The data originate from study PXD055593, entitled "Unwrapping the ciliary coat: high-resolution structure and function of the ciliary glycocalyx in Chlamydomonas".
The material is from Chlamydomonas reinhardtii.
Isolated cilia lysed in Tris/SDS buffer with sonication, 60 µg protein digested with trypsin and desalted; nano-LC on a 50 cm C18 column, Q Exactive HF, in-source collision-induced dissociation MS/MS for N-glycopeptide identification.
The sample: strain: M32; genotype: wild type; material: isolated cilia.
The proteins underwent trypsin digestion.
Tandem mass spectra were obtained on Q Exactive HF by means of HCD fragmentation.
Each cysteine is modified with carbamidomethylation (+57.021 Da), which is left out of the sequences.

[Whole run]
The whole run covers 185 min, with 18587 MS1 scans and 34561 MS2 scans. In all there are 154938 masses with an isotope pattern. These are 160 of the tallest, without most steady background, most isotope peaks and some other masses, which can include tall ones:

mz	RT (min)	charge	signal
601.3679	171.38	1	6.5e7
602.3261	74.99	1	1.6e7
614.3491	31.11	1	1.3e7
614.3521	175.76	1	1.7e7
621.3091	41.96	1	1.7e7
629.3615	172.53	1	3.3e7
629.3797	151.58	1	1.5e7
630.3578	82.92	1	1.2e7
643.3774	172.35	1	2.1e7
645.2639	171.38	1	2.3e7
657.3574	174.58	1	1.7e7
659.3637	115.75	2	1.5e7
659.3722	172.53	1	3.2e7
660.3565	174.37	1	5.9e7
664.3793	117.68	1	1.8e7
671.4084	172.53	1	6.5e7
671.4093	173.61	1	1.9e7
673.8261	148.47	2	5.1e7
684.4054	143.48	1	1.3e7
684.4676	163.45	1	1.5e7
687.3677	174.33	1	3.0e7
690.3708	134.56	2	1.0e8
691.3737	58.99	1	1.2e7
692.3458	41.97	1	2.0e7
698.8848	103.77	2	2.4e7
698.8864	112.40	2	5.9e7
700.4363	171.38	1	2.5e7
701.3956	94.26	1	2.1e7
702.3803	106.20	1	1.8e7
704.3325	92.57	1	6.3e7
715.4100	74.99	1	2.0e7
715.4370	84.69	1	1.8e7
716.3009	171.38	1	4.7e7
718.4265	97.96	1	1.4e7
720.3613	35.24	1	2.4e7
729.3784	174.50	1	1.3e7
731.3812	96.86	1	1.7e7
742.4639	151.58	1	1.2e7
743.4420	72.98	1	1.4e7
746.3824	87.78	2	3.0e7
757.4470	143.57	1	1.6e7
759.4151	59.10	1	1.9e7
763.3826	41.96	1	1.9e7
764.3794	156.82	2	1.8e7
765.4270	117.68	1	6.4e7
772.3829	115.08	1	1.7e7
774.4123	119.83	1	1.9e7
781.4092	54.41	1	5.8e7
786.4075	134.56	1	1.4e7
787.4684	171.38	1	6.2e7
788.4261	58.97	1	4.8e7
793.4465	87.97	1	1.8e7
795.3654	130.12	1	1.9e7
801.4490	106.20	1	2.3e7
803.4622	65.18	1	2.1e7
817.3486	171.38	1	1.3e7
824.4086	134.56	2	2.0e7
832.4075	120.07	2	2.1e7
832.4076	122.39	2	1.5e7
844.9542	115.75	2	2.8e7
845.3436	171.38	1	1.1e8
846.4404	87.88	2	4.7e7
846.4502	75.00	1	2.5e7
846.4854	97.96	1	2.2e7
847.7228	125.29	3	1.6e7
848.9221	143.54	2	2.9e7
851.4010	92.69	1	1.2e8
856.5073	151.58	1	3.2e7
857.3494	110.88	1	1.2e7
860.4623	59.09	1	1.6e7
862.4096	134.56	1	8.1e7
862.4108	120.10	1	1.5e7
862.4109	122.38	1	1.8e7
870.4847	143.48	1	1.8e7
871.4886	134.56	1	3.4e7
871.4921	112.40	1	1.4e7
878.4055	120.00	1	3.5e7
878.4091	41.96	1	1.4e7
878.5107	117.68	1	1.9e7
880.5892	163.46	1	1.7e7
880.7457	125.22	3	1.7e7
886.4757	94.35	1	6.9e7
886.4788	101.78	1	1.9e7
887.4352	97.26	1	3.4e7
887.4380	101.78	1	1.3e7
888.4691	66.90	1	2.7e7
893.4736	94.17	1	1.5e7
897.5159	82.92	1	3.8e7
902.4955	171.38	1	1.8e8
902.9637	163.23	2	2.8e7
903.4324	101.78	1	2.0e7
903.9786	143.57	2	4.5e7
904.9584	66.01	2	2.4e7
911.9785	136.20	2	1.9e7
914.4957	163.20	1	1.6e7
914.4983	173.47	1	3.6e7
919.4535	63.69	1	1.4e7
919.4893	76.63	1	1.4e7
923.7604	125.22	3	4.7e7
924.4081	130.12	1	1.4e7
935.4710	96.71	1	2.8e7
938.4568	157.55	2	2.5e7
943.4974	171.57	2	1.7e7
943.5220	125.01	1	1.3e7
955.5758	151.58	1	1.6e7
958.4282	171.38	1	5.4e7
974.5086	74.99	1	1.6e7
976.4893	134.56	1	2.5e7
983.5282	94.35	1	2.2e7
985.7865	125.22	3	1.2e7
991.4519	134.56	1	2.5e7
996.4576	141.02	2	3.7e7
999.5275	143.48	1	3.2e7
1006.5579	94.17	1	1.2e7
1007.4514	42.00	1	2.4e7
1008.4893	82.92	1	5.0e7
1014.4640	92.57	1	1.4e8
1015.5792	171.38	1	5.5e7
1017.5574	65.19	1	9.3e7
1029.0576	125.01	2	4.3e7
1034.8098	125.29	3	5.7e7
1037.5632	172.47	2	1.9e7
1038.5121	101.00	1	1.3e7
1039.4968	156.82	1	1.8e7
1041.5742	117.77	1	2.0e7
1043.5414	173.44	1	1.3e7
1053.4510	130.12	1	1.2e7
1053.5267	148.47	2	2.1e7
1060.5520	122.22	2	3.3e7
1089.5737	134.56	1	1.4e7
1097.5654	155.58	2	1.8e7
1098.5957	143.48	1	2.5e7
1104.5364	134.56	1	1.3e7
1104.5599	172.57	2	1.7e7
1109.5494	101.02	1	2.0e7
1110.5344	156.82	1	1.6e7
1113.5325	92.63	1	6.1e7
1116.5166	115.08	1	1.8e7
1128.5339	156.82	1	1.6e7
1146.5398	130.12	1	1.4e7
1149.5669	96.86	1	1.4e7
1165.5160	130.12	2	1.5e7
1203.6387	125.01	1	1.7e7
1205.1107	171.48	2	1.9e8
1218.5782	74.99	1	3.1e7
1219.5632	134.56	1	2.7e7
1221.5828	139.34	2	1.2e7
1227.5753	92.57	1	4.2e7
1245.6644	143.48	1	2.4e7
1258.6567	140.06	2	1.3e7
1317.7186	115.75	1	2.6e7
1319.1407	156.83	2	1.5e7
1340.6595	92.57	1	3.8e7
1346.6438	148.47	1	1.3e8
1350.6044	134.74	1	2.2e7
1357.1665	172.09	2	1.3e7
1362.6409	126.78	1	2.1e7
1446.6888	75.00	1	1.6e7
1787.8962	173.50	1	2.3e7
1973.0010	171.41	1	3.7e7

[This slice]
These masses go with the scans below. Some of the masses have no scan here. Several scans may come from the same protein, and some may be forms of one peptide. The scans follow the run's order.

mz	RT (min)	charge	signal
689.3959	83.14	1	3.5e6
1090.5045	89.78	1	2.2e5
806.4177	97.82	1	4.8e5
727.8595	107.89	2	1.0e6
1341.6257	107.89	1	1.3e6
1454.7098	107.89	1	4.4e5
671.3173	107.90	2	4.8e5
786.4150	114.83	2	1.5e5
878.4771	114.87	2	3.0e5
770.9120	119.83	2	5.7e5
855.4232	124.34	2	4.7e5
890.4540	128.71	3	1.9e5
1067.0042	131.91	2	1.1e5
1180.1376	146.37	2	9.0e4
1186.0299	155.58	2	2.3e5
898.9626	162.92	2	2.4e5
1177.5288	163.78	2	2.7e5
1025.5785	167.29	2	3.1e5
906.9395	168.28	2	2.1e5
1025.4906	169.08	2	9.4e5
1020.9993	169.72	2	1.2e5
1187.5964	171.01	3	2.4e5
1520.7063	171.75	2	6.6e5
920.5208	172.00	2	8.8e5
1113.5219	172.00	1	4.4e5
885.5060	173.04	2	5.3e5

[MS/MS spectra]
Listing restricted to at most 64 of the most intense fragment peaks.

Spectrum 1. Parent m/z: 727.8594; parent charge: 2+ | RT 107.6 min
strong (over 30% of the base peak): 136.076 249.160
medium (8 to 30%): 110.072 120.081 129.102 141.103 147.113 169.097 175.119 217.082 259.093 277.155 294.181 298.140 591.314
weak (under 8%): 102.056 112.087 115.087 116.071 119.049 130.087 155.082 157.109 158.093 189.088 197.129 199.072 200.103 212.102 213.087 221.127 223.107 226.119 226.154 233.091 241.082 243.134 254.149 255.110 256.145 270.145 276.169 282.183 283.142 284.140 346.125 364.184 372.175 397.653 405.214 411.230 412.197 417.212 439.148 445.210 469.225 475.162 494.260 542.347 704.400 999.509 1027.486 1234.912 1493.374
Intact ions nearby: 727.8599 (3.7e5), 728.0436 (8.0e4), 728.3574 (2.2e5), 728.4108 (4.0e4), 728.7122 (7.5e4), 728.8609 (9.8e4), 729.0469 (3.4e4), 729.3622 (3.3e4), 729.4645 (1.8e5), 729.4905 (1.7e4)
Marked peaks: [(147.113, "y1"), (294.181, "y2"), (494.260, "y4"), (591.314, "y5"), (704.400, "y6"), (277.155, "b2"), (364.184, "b3"), (129.102, "y1-H2O"), (130.087, "y1-NH3"), (276.169, "y2-H2O"), (405.214, "y3-H2O"), (249.160, "a2"), (141.103, "internal PA-CO"), (169.097, "internal PA"), (189.088, "internal SE-CO"), (199.072, "internal SE-H2O"), (217.082, "internal SE"), (241.082, "internal EE-H2O"), (243.134, "internal EL"), (259.093, "internal EE"), (282.183, "internal LPA"), (298.140, "internal PAE"), (346.125, "internal SEE"), (372.175, "internal EEL"), (445.210, "internal PAEF"), (102.056, "Imm-E"), (120.081, "Imm-F"), (136.076, "Imm-Y")]
Rank 1: LYSEEELPAEFK (0.99)

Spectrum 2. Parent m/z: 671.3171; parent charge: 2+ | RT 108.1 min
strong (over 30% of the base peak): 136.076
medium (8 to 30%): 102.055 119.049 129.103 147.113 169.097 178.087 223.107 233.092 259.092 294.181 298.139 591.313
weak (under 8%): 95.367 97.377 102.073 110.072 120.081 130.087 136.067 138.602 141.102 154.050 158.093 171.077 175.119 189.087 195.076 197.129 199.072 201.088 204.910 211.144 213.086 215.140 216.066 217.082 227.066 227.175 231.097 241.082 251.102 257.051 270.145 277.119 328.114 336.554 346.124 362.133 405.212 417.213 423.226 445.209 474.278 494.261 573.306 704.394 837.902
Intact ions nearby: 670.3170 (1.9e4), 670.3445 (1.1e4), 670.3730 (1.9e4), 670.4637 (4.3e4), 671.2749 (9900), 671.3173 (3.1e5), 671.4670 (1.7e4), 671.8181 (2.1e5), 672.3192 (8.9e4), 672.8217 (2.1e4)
Relative to scan 1, the neutral mass is about 113.08 Da lighter. The two peak together, so the shorter may have broken off the longer in the ion source. The peaks in common include scan 1's y1, y2, y4, y5 and y6. Moved by the same mass: that scan's b3 to 251.102 (b2 here).
Marked peaks: [(147.113, "y1"), (294.181, "y2"), (423.226, "y3"), (494.261, "y4"), (591.313, "y5"), (704.394, "y6"), (251.102, "b2"), (129.103, "y1-H2O"), (130.087, "y1-NH3"), (405.212, "y3-H2O"), (573.306, "y5-H2O"), (233.092, "b2-H2O"), (362.133, "b3-H2O"), (223.107, "a2"), (141.102, "internal PA-CO"), (169.097, "internal PA"), (189.087, "internal SE-CO"), (199.072, "internal SE-H2O"), (201.088, "internal AE"), (211.144, "internal LP"), (217.082, "internal SE"), (231.097, "internal EE-CO"), (241.082, "internal EE-H2O"), (259.092, "internal EE"), (277.119, "internal EF"), (298.139, "internal PAE"), (328.114, "internal SEE-H2O"), (346.124, "internal SEE"), (445.209, "internal PAEF"), (102.055, "Imm-E"), (120.081, "Imm-F"), (136.076, "Imm-Y")]
Rank 1: YSEEELPAEFK (0.99)

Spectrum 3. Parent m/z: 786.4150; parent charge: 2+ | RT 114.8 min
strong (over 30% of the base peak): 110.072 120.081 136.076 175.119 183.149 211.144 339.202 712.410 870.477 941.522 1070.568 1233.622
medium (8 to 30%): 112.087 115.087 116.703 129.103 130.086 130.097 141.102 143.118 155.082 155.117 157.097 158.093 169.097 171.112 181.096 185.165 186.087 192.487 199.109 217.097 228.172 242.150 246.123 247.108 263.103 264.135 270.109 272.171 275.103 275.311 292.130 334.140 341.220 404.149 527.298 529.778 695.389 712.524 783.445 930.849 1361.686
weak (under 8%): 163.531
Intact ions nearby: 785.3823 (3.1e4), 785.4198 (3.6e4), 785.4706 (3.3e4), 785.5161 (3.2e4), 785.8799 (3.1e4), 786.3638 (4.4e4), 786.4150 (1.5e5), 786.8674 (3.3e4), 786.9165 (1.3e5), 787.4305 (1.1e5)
Marked peaks: [(175.119, "y1"), (712.410, "y8"), (783.445, "y9"), (870.477, "y10"), (941.522, "y11"), (1070.568, "y12"), (1233.622, "y13"), (1361.686, "y14"), (211.144, "b2"), (339.202, "b3"), (158.093, "y1-NH3"), (527.298, "y6-NH3"), (695.389, "y8-NH3"), (183.149, "a2"), (141.102, "internal AP-CO"), (143.118, "internal LG-CO"), (169.097, "internal AP"), (171.112, "internal LG"), (186.087, "internal GGA"), (242.150, "internal LQ"), (264.135, "internal QY-CO"), (292.130, "internal QY"), (112.087, "Imm-R-NH3"), (136.076, "Imm-Y")]
Rank 1: PLQYEASAPALGGAAR (0.99)

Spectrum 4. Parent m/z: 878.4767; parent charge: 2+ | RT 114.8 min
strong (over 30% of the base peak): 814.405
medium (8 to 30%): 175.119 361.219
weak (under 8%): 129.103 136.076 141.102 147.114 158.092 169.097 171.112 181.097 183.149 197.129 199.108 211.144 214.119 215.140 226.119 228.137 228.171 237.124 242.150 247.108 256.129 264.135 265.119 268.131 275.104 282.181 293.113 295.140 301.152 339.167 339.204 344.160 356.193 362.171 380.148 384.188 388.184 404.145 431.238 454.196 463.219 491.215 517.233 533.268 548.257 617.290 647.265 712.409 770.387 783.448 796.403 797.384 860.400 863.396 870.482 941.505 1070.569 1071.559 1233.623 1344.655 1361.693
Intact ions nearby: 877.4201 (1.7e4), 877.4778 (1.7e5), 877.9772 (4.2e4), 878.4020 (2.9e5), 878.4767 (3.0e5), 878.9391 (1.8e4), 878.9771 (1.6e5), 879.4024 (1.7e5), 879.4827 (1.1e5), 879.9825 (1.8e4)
Against scan 3, this peptide measures about 184.12 Da heavier. The peaks in common include scan 3's y1, y8, y9, y10, y11, y12, y13 and y14.
Marked peaks: [(175.119, "y1"), (431.238, "y5"), (712.409, "y8"), (783.448, "y9"), (870.482, "y10"), (941.505, "y11"), (1070.569, "y12"), (1233.623, "y13"), (1361.693, "y14"), (282.181, "b3"), (158.092, "y1-NH3"), (1344.655, "y14-NH3"), (136.076, "Imm-Y")]
Rank 1: LAPLQYEASAPALGGAAR (0.99)

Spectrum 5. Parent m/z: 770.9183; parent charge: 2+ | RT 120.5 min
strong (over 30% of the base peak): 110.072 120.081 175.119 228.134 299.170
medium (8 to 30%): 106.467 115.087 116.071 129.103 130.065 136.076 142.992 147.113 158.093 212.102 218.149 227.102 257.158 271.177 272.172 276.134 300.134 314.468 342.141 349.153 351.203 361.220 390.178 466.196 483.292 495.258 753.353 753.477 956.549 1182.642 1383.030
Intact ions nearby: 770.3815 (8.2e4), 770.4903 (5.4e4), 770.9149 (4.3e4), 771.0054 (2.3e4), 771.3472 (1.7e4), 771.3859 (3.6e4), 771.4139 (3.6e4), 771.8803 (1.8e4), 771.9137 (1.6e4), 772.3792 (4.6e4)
Marked peaks: nothing assigned
Rank 1: no peptide assigned

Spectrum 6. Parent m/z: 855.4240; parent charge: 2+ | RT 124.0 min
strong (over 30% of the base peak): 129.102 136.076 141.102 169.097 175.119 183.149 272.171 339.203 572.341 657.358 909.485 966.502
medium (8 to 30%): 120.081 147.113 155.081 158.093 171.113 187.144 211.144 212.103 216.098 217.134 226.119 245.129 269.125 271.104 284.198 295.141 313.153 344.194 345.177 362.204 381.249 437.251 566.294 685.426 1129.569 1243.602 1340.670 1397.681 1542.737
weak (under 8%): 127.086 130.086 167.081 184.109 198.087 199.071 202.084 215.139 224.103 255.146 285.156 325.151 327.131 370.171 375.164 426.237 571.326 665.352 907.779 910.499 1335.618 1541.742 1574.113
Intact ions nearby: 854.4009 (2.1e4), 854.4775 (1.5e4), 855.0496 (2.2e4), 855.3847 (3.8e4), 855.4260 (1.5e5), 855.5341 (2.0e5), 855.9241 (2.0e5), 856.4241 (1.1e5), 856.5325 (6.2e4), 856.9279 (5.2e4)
Marked peaks: [(175.119, "y1"), (437.251, "y3"), (566.294, "y4"), (909.485, "y7"), (966.502, "y8"), (1129.569, "y9"), (1243.602, "y10"), (1340.670, "y11"), (1397.681, "y12"), (1541.742, "y14"), (169.097, "b2"), (226.119, "b3"), (313.153, "b4"), (370.171, "b5"), (158.093, "y1-NH3"), (295.141, "b4-H2O"), (141.102, "a2"), (285.156, "a4"), (127.086, "internal GP-CO"), (155.081, "internal GP"), (184.109, "internal PN-CO"), (198.087, "internal AGS-H2O"), (202.084, "internal GSG"), (212.103, "internal PN"), (216.098, "internal AGS"), (217.134, "internal PF-CO"), (245.129, "internal PF"), (269.125, "internal GPN"), (344.194, "internal PFV"), (375.164, "internal PNY"), (120.081, "Imm-F"), (136.076, "Imm-Y"), (1542.737, "y14 isotope")]
Rank 1: PAGSGPNYGPFVEYVR (0.99)

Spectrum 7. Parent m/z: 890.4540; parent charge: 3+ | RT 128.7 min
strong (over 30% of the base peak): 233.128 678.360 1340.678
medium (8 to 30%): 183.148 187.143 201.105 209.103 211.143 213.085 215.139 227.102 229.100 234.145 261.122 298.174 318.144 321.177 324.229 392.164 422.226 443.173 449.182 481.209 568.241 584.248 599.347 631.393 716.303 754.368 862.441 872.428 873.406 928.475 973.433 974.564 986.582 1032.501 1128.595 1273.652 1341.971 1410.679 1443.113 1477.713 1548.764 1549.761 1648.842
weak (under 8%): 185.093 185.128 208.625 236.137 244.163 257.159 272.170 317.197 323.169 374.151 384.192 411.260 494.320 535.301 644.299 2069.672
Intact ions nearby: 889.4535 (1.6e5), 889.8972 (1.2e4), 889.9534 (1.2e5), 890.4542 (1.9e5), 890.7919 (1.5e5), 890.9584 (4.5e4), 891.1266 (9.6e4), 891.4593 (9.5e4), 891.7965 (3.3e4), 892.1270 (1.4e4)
Marked peaks: [(599.347, "y5"), (928.475, "y8"), (1128.595, "y10"), (1340.678, "y12"), (1477.713, "y13"), (1548.764, "y14"), (229.100, "b2"), (392.164, "b3"), (449.182, "b4"), (257.159, "y2-NH3"), (374.151, "b3-H2O"), (862.441, "b16-H2O++"), (201.105, "a2"), (298.174, "internal SPL"), (318.144, "internal PYG"), (324.229, "internal PLL"), (411.260, "internal SPLL"), (481.209, "internal PYGY"), (568.241, "internal PYGYS"), (631.393, "internal PLLVAH"), (1549.761, "y14 isotope")]
Rank 1: MPYGYSPLLVAHPDTVSNQPEVVR (0.90)

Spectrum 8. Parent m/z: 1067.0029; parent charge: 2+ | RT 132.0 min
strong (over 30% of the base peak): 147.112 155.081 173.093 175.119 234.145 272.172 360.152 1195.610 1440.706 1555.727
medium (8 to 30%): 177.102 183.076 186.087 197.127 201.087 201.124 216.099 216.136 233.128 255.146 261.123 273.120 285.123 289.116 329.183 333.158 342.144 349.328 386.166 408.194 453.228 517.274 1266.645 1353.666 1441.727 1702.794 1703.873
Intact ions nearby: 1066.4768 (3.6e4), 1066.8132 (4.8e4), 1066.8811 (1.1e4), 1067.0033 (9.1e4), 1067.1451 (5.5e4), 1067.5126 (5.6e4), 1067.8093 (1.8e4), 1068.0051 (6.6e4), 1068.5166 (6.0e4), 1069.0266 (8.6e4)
Marked peaks: [(175.119, "y1"), (272.172, "y2"), (517.274, "y5"), (1195.610, "y11"), (1266.645, "y12"), (1353.666, "y13"), (1440.706, "y14"), (1555.727, "y15"), (1702.794, "y16"), (289.116, "b3"), (360.152, "b4"), (255.146, "y2-NH3"), (342.144, "b4-H2O"), (261.123, "a3"), (186.087, "internal NA"), (201.124, "internal SL"), (216.099, "internal ASG"), (273.120, "internal SNA"), (329.183, "internal LASG"), (408.194, "internal PYF")]
Rank 1: SSNAAFDSSAPYFSLASGTPR (0.99)

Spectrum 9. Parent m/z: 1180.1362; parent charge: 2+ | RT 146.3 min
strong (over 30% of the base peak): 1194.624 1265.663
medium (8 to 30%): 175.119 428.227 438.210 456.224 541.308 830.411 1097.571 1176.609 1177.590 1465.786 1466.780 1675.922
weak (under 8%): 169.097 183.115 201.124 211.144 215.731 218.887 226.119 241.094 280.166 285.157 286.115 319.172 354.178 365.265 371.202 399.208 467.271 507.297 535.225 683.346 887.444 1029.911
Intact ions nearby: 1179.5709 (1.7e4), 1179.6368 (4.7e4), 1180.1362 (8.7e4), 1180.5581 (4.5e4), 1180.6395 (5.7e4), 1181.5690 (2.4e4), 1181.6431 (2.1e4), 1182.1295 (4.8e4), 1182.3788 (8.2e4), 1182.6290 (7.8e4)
Marked peaks: [(175.119, "y1"), (319.172, "y3"), (830.411, "y10"), (887.444, "y11"), (1097.571, "y13"), (1194.624, "y14"), (1265.663, "y15"), (1465.786, "y17"), (1675.922, "y19"), (285.157, "b4"), (456.224, "b7"), (683.346, "b9"), (1176.609, "y14-H2O"), (1177.590, "y14-NH3"), (438.210, "b7-H2O"), (428.227, "a7"), (169.097, "internal AP"), (183.115, "internal LS-H2O"), (201.124, "internal LS"), (211.144, "internal PL"), (1466.780, "y17 isotope")]
Rank 1: LGGGGGGINPLSIAPPLGPSGAGAASGR isolated at M+1 (0.90)

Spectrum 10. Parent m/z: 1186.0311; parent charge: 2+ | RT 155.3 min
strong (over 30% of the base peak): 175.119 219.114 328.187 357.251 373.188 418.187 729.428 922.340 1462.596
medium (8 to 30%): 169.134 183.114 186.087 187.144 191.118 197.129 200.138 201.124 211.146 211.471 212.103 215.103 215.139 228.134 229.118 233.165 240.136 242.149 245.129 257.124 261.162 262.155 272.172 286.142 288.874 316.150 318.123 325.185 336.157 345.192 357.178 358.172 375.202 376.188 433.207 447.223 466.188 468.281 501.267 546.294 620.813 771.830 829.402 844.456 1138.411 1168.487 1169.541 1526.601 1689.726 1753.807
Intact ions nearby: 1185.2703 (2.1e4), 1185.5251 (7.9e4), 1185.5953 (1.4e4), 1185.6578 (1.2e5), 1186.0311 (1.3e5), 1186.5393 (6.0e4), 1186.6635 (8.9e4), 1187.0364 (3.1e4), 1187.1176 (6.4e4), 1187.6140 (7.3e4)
Marked peaks: [(175.119, "y1"), (466.188, "y3"), (1526.601, "y12"), (215.103, "b2"), (328.187, "b3"), (546.294, "b5"), (844.456, "b8"), (318.123, "y2-NH3"), (922.340, "y7-CH4SO"), (1138.411, "y9-CH4SO"), (1462.596, "y12-CH4SO"), (1689.726, "y14-CH4SO")]
Rank 1: VDIFAANLPNLTDEEM[Oxidation]DMCR isolated at M+1 (0.70)

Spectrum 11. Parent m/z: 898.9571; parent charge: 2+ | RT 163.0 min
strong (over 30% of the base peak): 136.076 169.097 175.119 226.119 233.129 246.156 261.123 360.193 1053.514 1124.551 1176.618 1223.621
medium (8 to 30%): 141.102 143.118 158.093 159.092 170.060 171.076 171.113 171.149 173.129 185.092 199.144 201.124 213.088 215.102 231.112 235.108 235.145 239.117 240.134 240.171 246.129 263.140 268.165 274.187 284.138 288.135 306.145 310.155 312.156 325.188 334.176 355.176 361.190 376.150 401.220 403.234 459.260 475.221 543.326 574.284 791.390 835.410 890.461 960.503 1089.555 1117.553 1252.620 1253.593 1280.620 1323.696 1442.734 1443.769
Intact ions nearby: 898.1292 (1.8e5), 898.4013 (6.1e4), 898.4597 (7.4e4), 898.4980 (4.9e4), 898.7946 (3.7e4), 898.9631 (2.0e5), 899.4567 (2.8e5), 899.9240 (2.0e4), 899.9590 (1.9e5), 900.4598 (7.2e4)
Marked peaks: [(175.119, "y1"), (246.156, "y2"), (361.190, "y3"), (791.390, "y7"), (890.461, "y8"), (1053.514, "y9"), (1124.551, "y10"), (1223.621, "y11"), (215.102, "b2"), (312.156, "b3"), (475.221, "b4"), (574.284, "b5"), (158.093, "y1-NH3"), (1089.555, "b10-H2O"), (334.176, "internal VAY"), (360.193, "internal PYV"), (376.150, "internal DPY"), (459.260, "internal PYVV"), (136.076, "Imm-Y")]
Rank 1: VDPYVVAYVTSLEDAR (0.99)
Likely interfering peptide: WPAPAVPQFNFPVATR [z=2] - b2 284.138, b3 355.176, y5 543.326, y10 1176.618, y13 1443.769

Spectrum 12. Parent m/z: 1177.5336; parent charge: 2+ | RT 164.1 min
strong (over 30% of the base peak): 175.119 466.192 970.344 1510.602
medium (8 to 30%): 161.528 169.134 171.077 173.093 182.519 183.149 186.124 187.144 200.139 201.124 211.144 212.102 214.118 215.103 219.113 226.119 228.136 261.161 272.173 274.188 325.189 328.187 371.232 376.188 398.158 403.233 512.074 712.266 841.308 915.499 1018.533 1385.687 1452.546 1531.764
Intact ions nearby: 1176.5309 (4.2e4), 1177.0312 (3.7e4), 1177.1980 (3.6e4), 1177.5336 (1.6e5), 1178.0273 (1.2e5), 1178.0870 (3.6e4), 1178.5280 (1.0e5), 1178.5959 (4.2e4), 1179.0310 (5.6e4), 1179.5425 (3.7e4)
Marked peaks: [(175.119, "y1"), (466.192, "y3"), (712.266, "y5"), (841.308, "y6"), (970.344, "y7"), (1510.602, "y12"), (215.103, "b2"), (328.187, "b3"), (183.149, "internal LP-CO"), (200.139, "internal NL-CO"), (211.144, "internal LP"), (212.102, "internal PN"), (219.113, "internal FA"), (228.136, "internal NL"), (261.161, "internal IF"), (325.189, "internal NLP"), (376.188, "internal DIF"), (403.233, "internal IFAA")]
Rank 1: VDIFAANLPNLTDEEMDMCR (0.90)

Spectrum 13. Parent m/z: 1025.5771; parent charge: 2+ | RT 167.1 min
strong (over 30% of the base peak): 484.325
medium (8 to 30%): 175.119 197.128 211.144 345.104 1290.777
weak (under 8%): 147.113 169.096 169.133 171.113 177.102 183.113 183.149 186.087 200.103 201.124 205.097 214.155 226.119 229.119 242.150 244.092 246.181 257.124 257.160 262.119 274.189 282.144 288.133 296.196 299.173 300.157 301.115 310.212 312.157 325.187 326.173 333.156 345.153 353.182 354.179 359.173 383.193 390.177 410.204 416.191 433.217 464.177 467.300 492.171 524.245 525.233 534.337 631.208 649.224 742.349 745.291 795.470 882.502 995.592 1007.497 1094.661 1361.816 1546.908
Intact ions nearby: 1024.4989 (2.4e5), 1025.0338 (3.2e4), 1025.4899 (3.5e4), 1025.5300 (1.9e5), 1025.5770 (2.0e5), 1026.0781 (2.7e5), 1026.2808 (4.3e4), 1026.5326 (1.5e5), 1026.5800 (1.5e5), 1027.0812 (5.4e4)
Marked peaks: [(175.119, "y1"), (274.189, "y2"), (484.325, "y4"), (795.470, "y7"), (882.502, "y8"), (995.592, "y9"), (1094.661, "y10"), (1290.777, "y12"), (1361.816, "y13"), (1546.908, "y16"), (229.119, "b2"), (300.157, "b3"), (257.160, "y2-NH3"), (467.300, "y4-NH3"), (282.144, "b3-H2O"), (742.349, "b9-H2O"), (201.124, "a2"), (169.096, "internal AP"), (169.133, "internal PV-CO"), (177.102, "internal GF-CO"), (183.149, "internal PL-CO"), (186.087, "internal GGA"), (197.128, "internal PV"), (200.103, "internal GAA"), (205.097, "internal GF"), (211.144, "internal PL"), (244.092, "internal DAG"), (257.124, "internal GGAA"), (262.119, "internal GFG"), (296.196, "internal PVV"), (310.212, "internal PLV"), (312.157, "internal PVD"), (326.173, "internal DPL"), (333.156, "internal AGFG")]
Rank 1: LDAGFGGAAPVVLSPVDPLVR (0.99)

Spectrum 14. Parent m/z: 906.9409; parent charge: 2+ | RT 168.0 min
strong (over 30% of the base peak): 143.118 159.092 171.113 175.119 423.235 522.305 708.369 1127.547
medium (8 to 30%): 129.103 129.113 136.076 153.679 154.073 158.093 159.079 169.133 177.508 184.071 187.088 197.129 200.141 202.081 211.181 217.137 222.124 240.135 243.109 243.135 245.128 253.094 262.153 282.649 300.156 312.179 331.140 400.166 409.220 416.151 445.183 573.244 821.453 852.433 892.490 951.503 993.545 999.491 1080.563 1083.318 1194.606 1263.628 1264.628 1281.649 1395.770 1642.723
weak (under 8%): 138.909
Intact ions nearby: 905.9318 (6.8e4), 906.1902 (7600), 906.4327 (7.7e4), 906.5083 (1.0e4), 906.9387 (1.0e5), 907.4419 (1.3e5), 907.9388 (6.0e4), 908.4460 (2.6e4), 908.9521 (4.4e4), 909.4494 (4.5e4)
Marked peaks: [(175.119, "y1"), (423.235, "y3"), (999.491, "y8"), (1127.547, "y9"), (331.140, "b3"), (445.183, "b4"), (573.244, "b5"), (158.093, "y1-NH3"), (129.113, "Imm-R"), (159.092, "Imm-W")]
Rank 1: SGWNQIQFNLSDFTR (0.99)

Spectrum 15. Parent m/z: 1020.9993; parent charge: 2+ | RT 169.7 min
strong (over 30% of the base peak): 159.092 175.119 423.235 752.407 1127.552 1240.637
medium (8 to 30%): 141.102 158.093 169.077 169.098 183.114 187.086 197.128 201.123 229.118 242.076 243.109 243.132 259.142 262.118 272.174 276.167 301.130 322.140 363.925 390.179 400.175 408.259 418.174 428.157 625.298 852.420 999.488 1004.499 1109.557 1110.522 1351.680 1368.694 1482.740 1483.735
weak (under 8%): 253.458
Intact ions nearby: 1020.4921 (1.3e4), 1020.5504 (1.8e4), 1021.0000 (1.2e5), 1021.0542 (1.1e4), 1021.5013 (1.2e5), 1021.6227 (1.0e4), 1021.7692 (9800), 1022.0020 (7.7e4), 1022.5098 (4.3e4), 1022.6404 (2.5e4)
Compared with scan 14, this peptide measures about 228.12 Da heavier. Shared peaks include scan 14's y1, y3, y8 and y9.
Marked peaks: [(175.119, "y1"), (276.167, "y2"), (423.235, "y3"), (625.298, "y5"), (852.420, "y7"), (999.488, "y8"), (1127.552, "y9"), (1240.637, "y10"), (1368.694, "y11"), (1482.740, "y12"), (229.118, "b2"), (158.093, "y1-NH3"), (259.142, "y2-NH3"), (1110.522, "y9-NH3"), (1351.680, "y11-NH3"), (201.123, "a2"), (243.109, "internal NQ"), (262.118, "internal FN"), (301.130, "internal WN"), (390.179, "internal QFN"), (159.092, "Imm-W"), (1483.735, "y12 isotope")]
Rank 1: LDSGWNQIQFNLSDFTR (0.99)

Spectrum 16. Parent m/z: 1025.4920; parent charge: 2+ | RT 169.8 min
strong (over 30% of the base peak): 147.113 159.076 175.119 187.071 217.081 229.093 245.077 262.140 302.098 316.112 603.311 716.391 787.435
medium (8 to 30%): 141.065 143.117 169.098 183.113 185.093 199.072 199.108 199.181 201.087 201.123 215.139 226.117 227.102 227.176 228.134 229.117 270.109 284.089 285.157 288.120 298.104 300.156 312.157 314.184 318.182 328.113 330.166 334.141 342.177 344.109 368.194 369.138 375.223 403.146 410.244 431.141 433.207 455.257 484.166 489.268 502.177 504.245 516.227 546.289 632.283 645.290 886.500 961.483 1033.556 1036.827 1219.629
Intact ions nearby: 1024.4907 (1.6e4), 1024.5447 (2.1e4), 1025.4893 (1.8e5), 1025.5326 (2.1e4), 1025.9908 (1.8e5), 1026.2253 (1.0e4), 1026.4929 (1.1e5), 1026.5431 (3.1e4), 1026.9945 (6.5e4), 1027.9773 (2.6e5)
Marked peaks: [(147.113, "y1"), (262.140, "y2"), (375.223, "y3"), (489.268, "y4"), (546.289, "y5"), (603.311, "y6"), (716.391, "y7"), (787.435, "y8"), (886.500, "y9"), (1219.629, "y12"), (187.071, "b2"), (302.098, "b3"), (431.141, "b4"), (502.177, "b5"), (284.089, "b3-H2O"), (484.166, "b5-H2O"), (159.076, "a2"), (403.146, "a4"), (199.072, "internal DT-H2O"), (201.087, "internal EA"), (201.123, "internal LD-CO"), (215.139, "internal TL"), (217.081, "internal DT"), (228.134, "internal NL"), (229.093, "internal GGN"), (229.117, "internal LD"), (245.077, "internal DE"), (270.109, "internal ADT-H2O"), (285.157, "internal GNL"), (288.120, "internal ADT"), (298.104, "internal ADE-H2O"), (300.156, "internal LDA"), (312.157, "internal DTL-H2O"), (316.112, "internal ADE"), (318.182, "internal AFV"), (330.166, "internal DTL"), (334.141, "internal DAF"), (342.177, "internal LGGN"), (433.207, "internal DAFV")]
Rank 1: DADEADTLDAFVALGGNLDK (0.99)

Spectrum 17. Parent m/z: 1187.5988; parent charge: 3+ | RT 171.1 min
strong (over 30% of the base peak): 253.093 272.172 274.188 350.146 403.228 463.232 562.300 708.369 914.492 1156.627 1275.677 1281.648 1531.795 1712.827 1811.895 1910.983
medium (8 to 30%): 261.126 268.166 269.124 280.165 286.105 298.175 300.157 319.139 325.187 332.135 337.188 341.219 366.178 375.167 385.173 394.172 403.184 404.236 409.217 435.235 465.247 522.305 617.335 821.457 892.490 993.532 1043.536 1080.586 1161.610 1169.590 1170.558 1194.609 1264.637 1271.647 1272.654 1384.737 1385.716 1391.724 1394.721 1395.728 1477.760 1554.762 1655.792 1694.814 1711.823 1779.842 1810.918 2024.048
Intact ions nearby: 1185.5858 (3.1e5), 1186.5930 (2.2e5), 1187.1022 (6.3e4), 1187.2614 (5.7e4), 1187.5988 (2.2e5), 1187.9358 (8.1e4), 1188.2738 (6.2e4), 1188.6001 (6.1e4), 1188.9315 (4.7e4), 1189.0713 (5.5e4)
Marked peaks: nothing assigned
Rank 1: no peptide assigned

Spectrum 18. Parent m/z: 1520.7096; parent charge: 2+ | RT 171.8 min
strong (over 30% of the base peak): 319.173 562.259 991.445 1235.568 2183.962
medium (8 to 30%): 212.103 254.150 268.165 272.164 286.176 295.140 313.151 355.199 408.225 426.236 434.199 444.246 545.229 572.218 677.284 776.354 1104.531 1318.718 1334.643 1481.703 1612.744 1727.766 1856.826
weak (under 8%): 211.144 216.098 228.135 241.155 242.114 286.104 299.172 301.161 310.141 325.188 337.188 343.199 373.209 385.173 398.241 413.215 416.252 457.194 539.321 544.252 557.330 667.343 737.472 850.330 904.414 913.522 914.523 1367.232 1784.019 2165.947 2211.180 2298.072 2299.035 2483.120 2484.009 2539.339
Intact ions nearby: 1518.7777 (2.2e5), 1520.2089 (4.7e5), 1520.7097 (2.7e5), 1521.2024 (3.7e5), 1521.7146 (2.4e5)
Marked peaks: [(319.173, "y3"), (434.199, "y4"), (562.259, "y5"), (677.284, "y6"), (776.354, "y7"), (904.414, "y8"), (991.445, "y9"), (1104.531, "y10"), (1235.568, "y11"), (1334.643, "y12"), (1481.703, "y13"), (1612.744, "y14"), (1727.766, "y15"), (1856.826, "y16"), (2183.962, "y19"), (286.176, "b3"), (373.209, "b4"), (444.246, "b5"), (557.330, "b6"), (301.161, "y3-H2O"), (544.252, "y5-H2O"), (545.229, "y5-NH3"), (2165.947, "y19-H2O"), (268.165, "b3-H2O"), (355.199, "b4-H2O"), (426.236, "b5-H2O"), (539.321, "b6-H2O"), (416.252, "a5"), (212.103, "internal NP"), (216.098, "internal SQ"), (228.135, "internal QV"), (295.140, "internal NPT-H2O"), (299.172, "internal LGQ"), (313.151, "internal NPT"), (343.199, "internal ALSA"), (413.215, "internal LGQN"), (457.194, "internal PTEE"), (572.218, "internal PTEED")]
Rank 1: TALSALGQNPTEEDMFVMISQVDQDGSR isolated at M+1 (0.85); TALSALGQN[Deamidated]PTEEDMFVMISQVDQDGSR (0.10)

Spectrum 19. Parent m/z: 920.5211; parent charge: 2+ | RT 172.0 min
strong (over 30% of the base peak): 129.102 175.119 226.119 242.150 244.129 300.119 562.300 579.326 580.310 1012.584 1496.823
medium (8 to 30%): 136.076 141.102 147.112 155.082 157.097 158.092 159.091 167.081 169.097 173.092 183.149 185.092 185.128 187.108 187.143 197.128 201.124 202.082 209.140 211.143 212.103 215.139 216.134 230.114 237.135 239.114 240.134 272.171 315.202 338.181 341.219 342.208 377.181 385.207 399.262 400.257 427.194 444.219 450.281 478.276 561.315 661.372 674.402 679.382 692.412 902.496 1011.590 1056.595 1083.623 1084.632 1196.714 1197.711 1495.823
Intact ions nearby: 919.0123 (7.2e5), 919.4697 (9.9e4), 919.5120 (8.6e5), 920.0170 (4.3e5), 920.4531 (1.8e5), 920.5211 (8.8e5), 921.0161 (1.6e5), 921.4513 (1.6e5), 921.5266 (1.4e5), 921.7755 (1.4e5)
Marked peaks: [(175.119, "y1"), (272.171, "y2"), (158.092, "y1-NH3"), (240.134, "b3-H2O")]
Rank 1: ASVLEVIERCIRAAPR (0.20); TAALQALDAGVVELEALR (0.10)

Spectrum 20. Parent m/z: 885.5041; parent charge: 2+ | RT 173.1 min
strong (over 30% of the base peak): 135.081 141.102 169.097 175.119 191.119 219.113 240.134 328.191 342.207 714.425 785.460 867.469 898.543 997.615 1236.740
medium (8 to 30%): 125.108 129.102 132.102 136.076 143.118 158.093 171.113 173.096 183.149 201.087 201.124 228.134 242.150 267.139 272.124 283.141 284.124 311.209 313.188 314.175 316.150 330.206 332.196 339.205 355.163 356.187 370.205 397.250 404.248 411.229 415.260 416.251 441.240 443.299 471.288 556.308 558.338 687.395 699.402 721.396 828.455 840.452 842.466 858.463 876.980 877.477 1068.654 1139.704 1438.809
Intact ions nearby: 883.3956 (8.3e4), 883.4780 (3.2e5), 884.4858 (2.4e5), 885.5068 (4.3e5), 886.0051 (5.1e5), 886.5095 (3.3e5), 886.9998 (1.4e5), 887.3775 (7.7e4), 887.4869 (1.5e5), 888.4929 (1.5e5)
Marked peaks: [(175.119, "y1"), (558.338, "y6"), (714.425, "y8"), (785.460, "y9"), (898.543, "y10"), (997.615, "y11"), (1068.654, "y12"), (1236.740, "y14"), (1438.809, "y16"), (219.113, "b2"), (332.196, "b3"), (158.093, "y1-NH3"), (191.119, "a2"), (876.980, "parent-NH3++"), (228.134, "internal AGV"), (240.134, "internal PAA"), (242.150, "internal AAV"), (284.124, "internal DPA"), (313.188, "internal VAAA"), (316.150, "internal LSD"), (339.205, "internal PAAV"), (355.163, "internal DPAA"), (877.477, "parent-NH3++ isotope")]
Rank 1: AFLSDPAAVLAGVAAAVAR (0.99)

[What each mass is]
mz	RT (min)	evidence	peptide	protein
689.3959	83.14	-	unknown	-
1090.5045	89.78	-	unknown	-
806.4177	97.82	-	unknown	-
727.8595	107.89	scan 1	LYSEEELPAEFK	CFAP20
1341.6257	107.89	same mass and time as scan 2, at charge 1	YSEEELPAEFK	CFAP20
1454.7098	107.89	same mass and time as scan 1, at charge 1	LYSEEELPAEFK	CFAP20
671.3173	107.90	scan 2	YSEEELPAEFK	CFAP20
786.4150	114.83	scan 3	PLQYEASAPALGGAAR	Uncharacterized protein (A8IU61)
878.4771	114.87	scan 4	LAPLQYEASAPALGGAAR	Uncharacterized protein (A8IU61)
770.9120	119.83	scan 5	unknown	-
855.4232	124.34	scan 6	PAGSGPNYGPFVEYVR	Uncharacterized protein (A0A2K3E0A7)
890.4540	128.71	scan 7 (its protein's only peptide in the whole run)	MPYGYSPLLVAHPDTVSNQPEVVR	Thiamine pyrimidine synthase (A8IGU4) (rests on one peptide)
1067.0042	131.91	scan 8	SSNAAFDSSAPYFSLASGTPR	Uncharacterized protein (A8IEU5)
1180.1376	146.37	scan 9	LGGGGGGINPLSIAPPLGPSGAGAASGR isolated at M+1	Uncharacterized protein (A8IEU5)
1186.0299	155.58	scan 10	VDIFAANLPNLTDEEM[Oxidation]DMCR isolated at M+1 (uncertain)	Dynein 18 kDa light chain, flagellar outer arm (Q39584), if the peptide is right
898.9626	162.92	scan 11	VDPYVVAYVTSLEDAR	Cilia- and flagella-associated protein 206 (A0A2K3DUY6)
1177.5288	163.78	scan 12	VDIFAANLPNLTDEEMDMCR	Dynein 18 kDa light chain, flagellar outer arm (Q39584)
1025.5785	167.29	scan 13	LDAGFGGAAPVVLSPVDPLVR	Uncharacterized protein (A8IU61)
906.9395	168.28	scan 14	SGWNQIQFNLSDFTR	CFAP20
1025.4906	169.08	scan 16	DADEADTLDAFVALGGNLDK	Dynein 18 kDa light chain, flagellar outer arm (Q39584)
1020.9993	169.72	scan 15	LDSGWNQIQFNLSDFTR	CFAP20
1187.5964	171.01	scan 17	unknown	-
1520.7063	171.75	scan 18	TALSALGQNPTEEDMFVMISQVDQDGSR isolated at M+1	Dynein 18 kDa light chain, flagellar outer arm (Q39584)
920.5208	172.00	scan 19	ASVLEVIERCIRAAPR (only a guess)	-
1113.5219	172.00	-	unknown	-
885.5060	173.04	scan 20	AFLSDPAAVLAGVAAAVAR	Cilia- and flagella-associated protein 206 (A0A2K3DUY6)

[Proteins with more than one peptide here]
- Scans 1, 2, 14 and 15: 4 peptides of Cilia- and flagella-associated protein 20 (CFAP20, A8IU92). These scans cover residues 125-141 and 171-182 of its 190 residues.
- Scans 3, 4 and 13: 3 peptides of Uncharacterized protein (CHLRE_07g350350v5, A8IU61). These scans cover residues 279-296 and 347-367 of its 1301 residues.
- Scans 8 and 9: 2 peptides of Uncharacterized protein (CHLRE_03g169750v5, A8IEU5). These scans cover residues 322-342 and 407-434 of its 606 residues.
- Scans 11 and 20: 2 peptides of Cilia- and flagella-associated protein 206 (CHLRE_04g230340v5, A0A2K3DUY6). These scans cover residues 23-38 and 531-549 of its 691 residues.
- Scans 12, 16 and 18: 3 peptides of Dynein 18 kDa light chain, flagellar outer arm (Q39584). These scans cover residues 5-24, 45-72 and 93-112 of its 159 residues. Scan 10 may belong here too.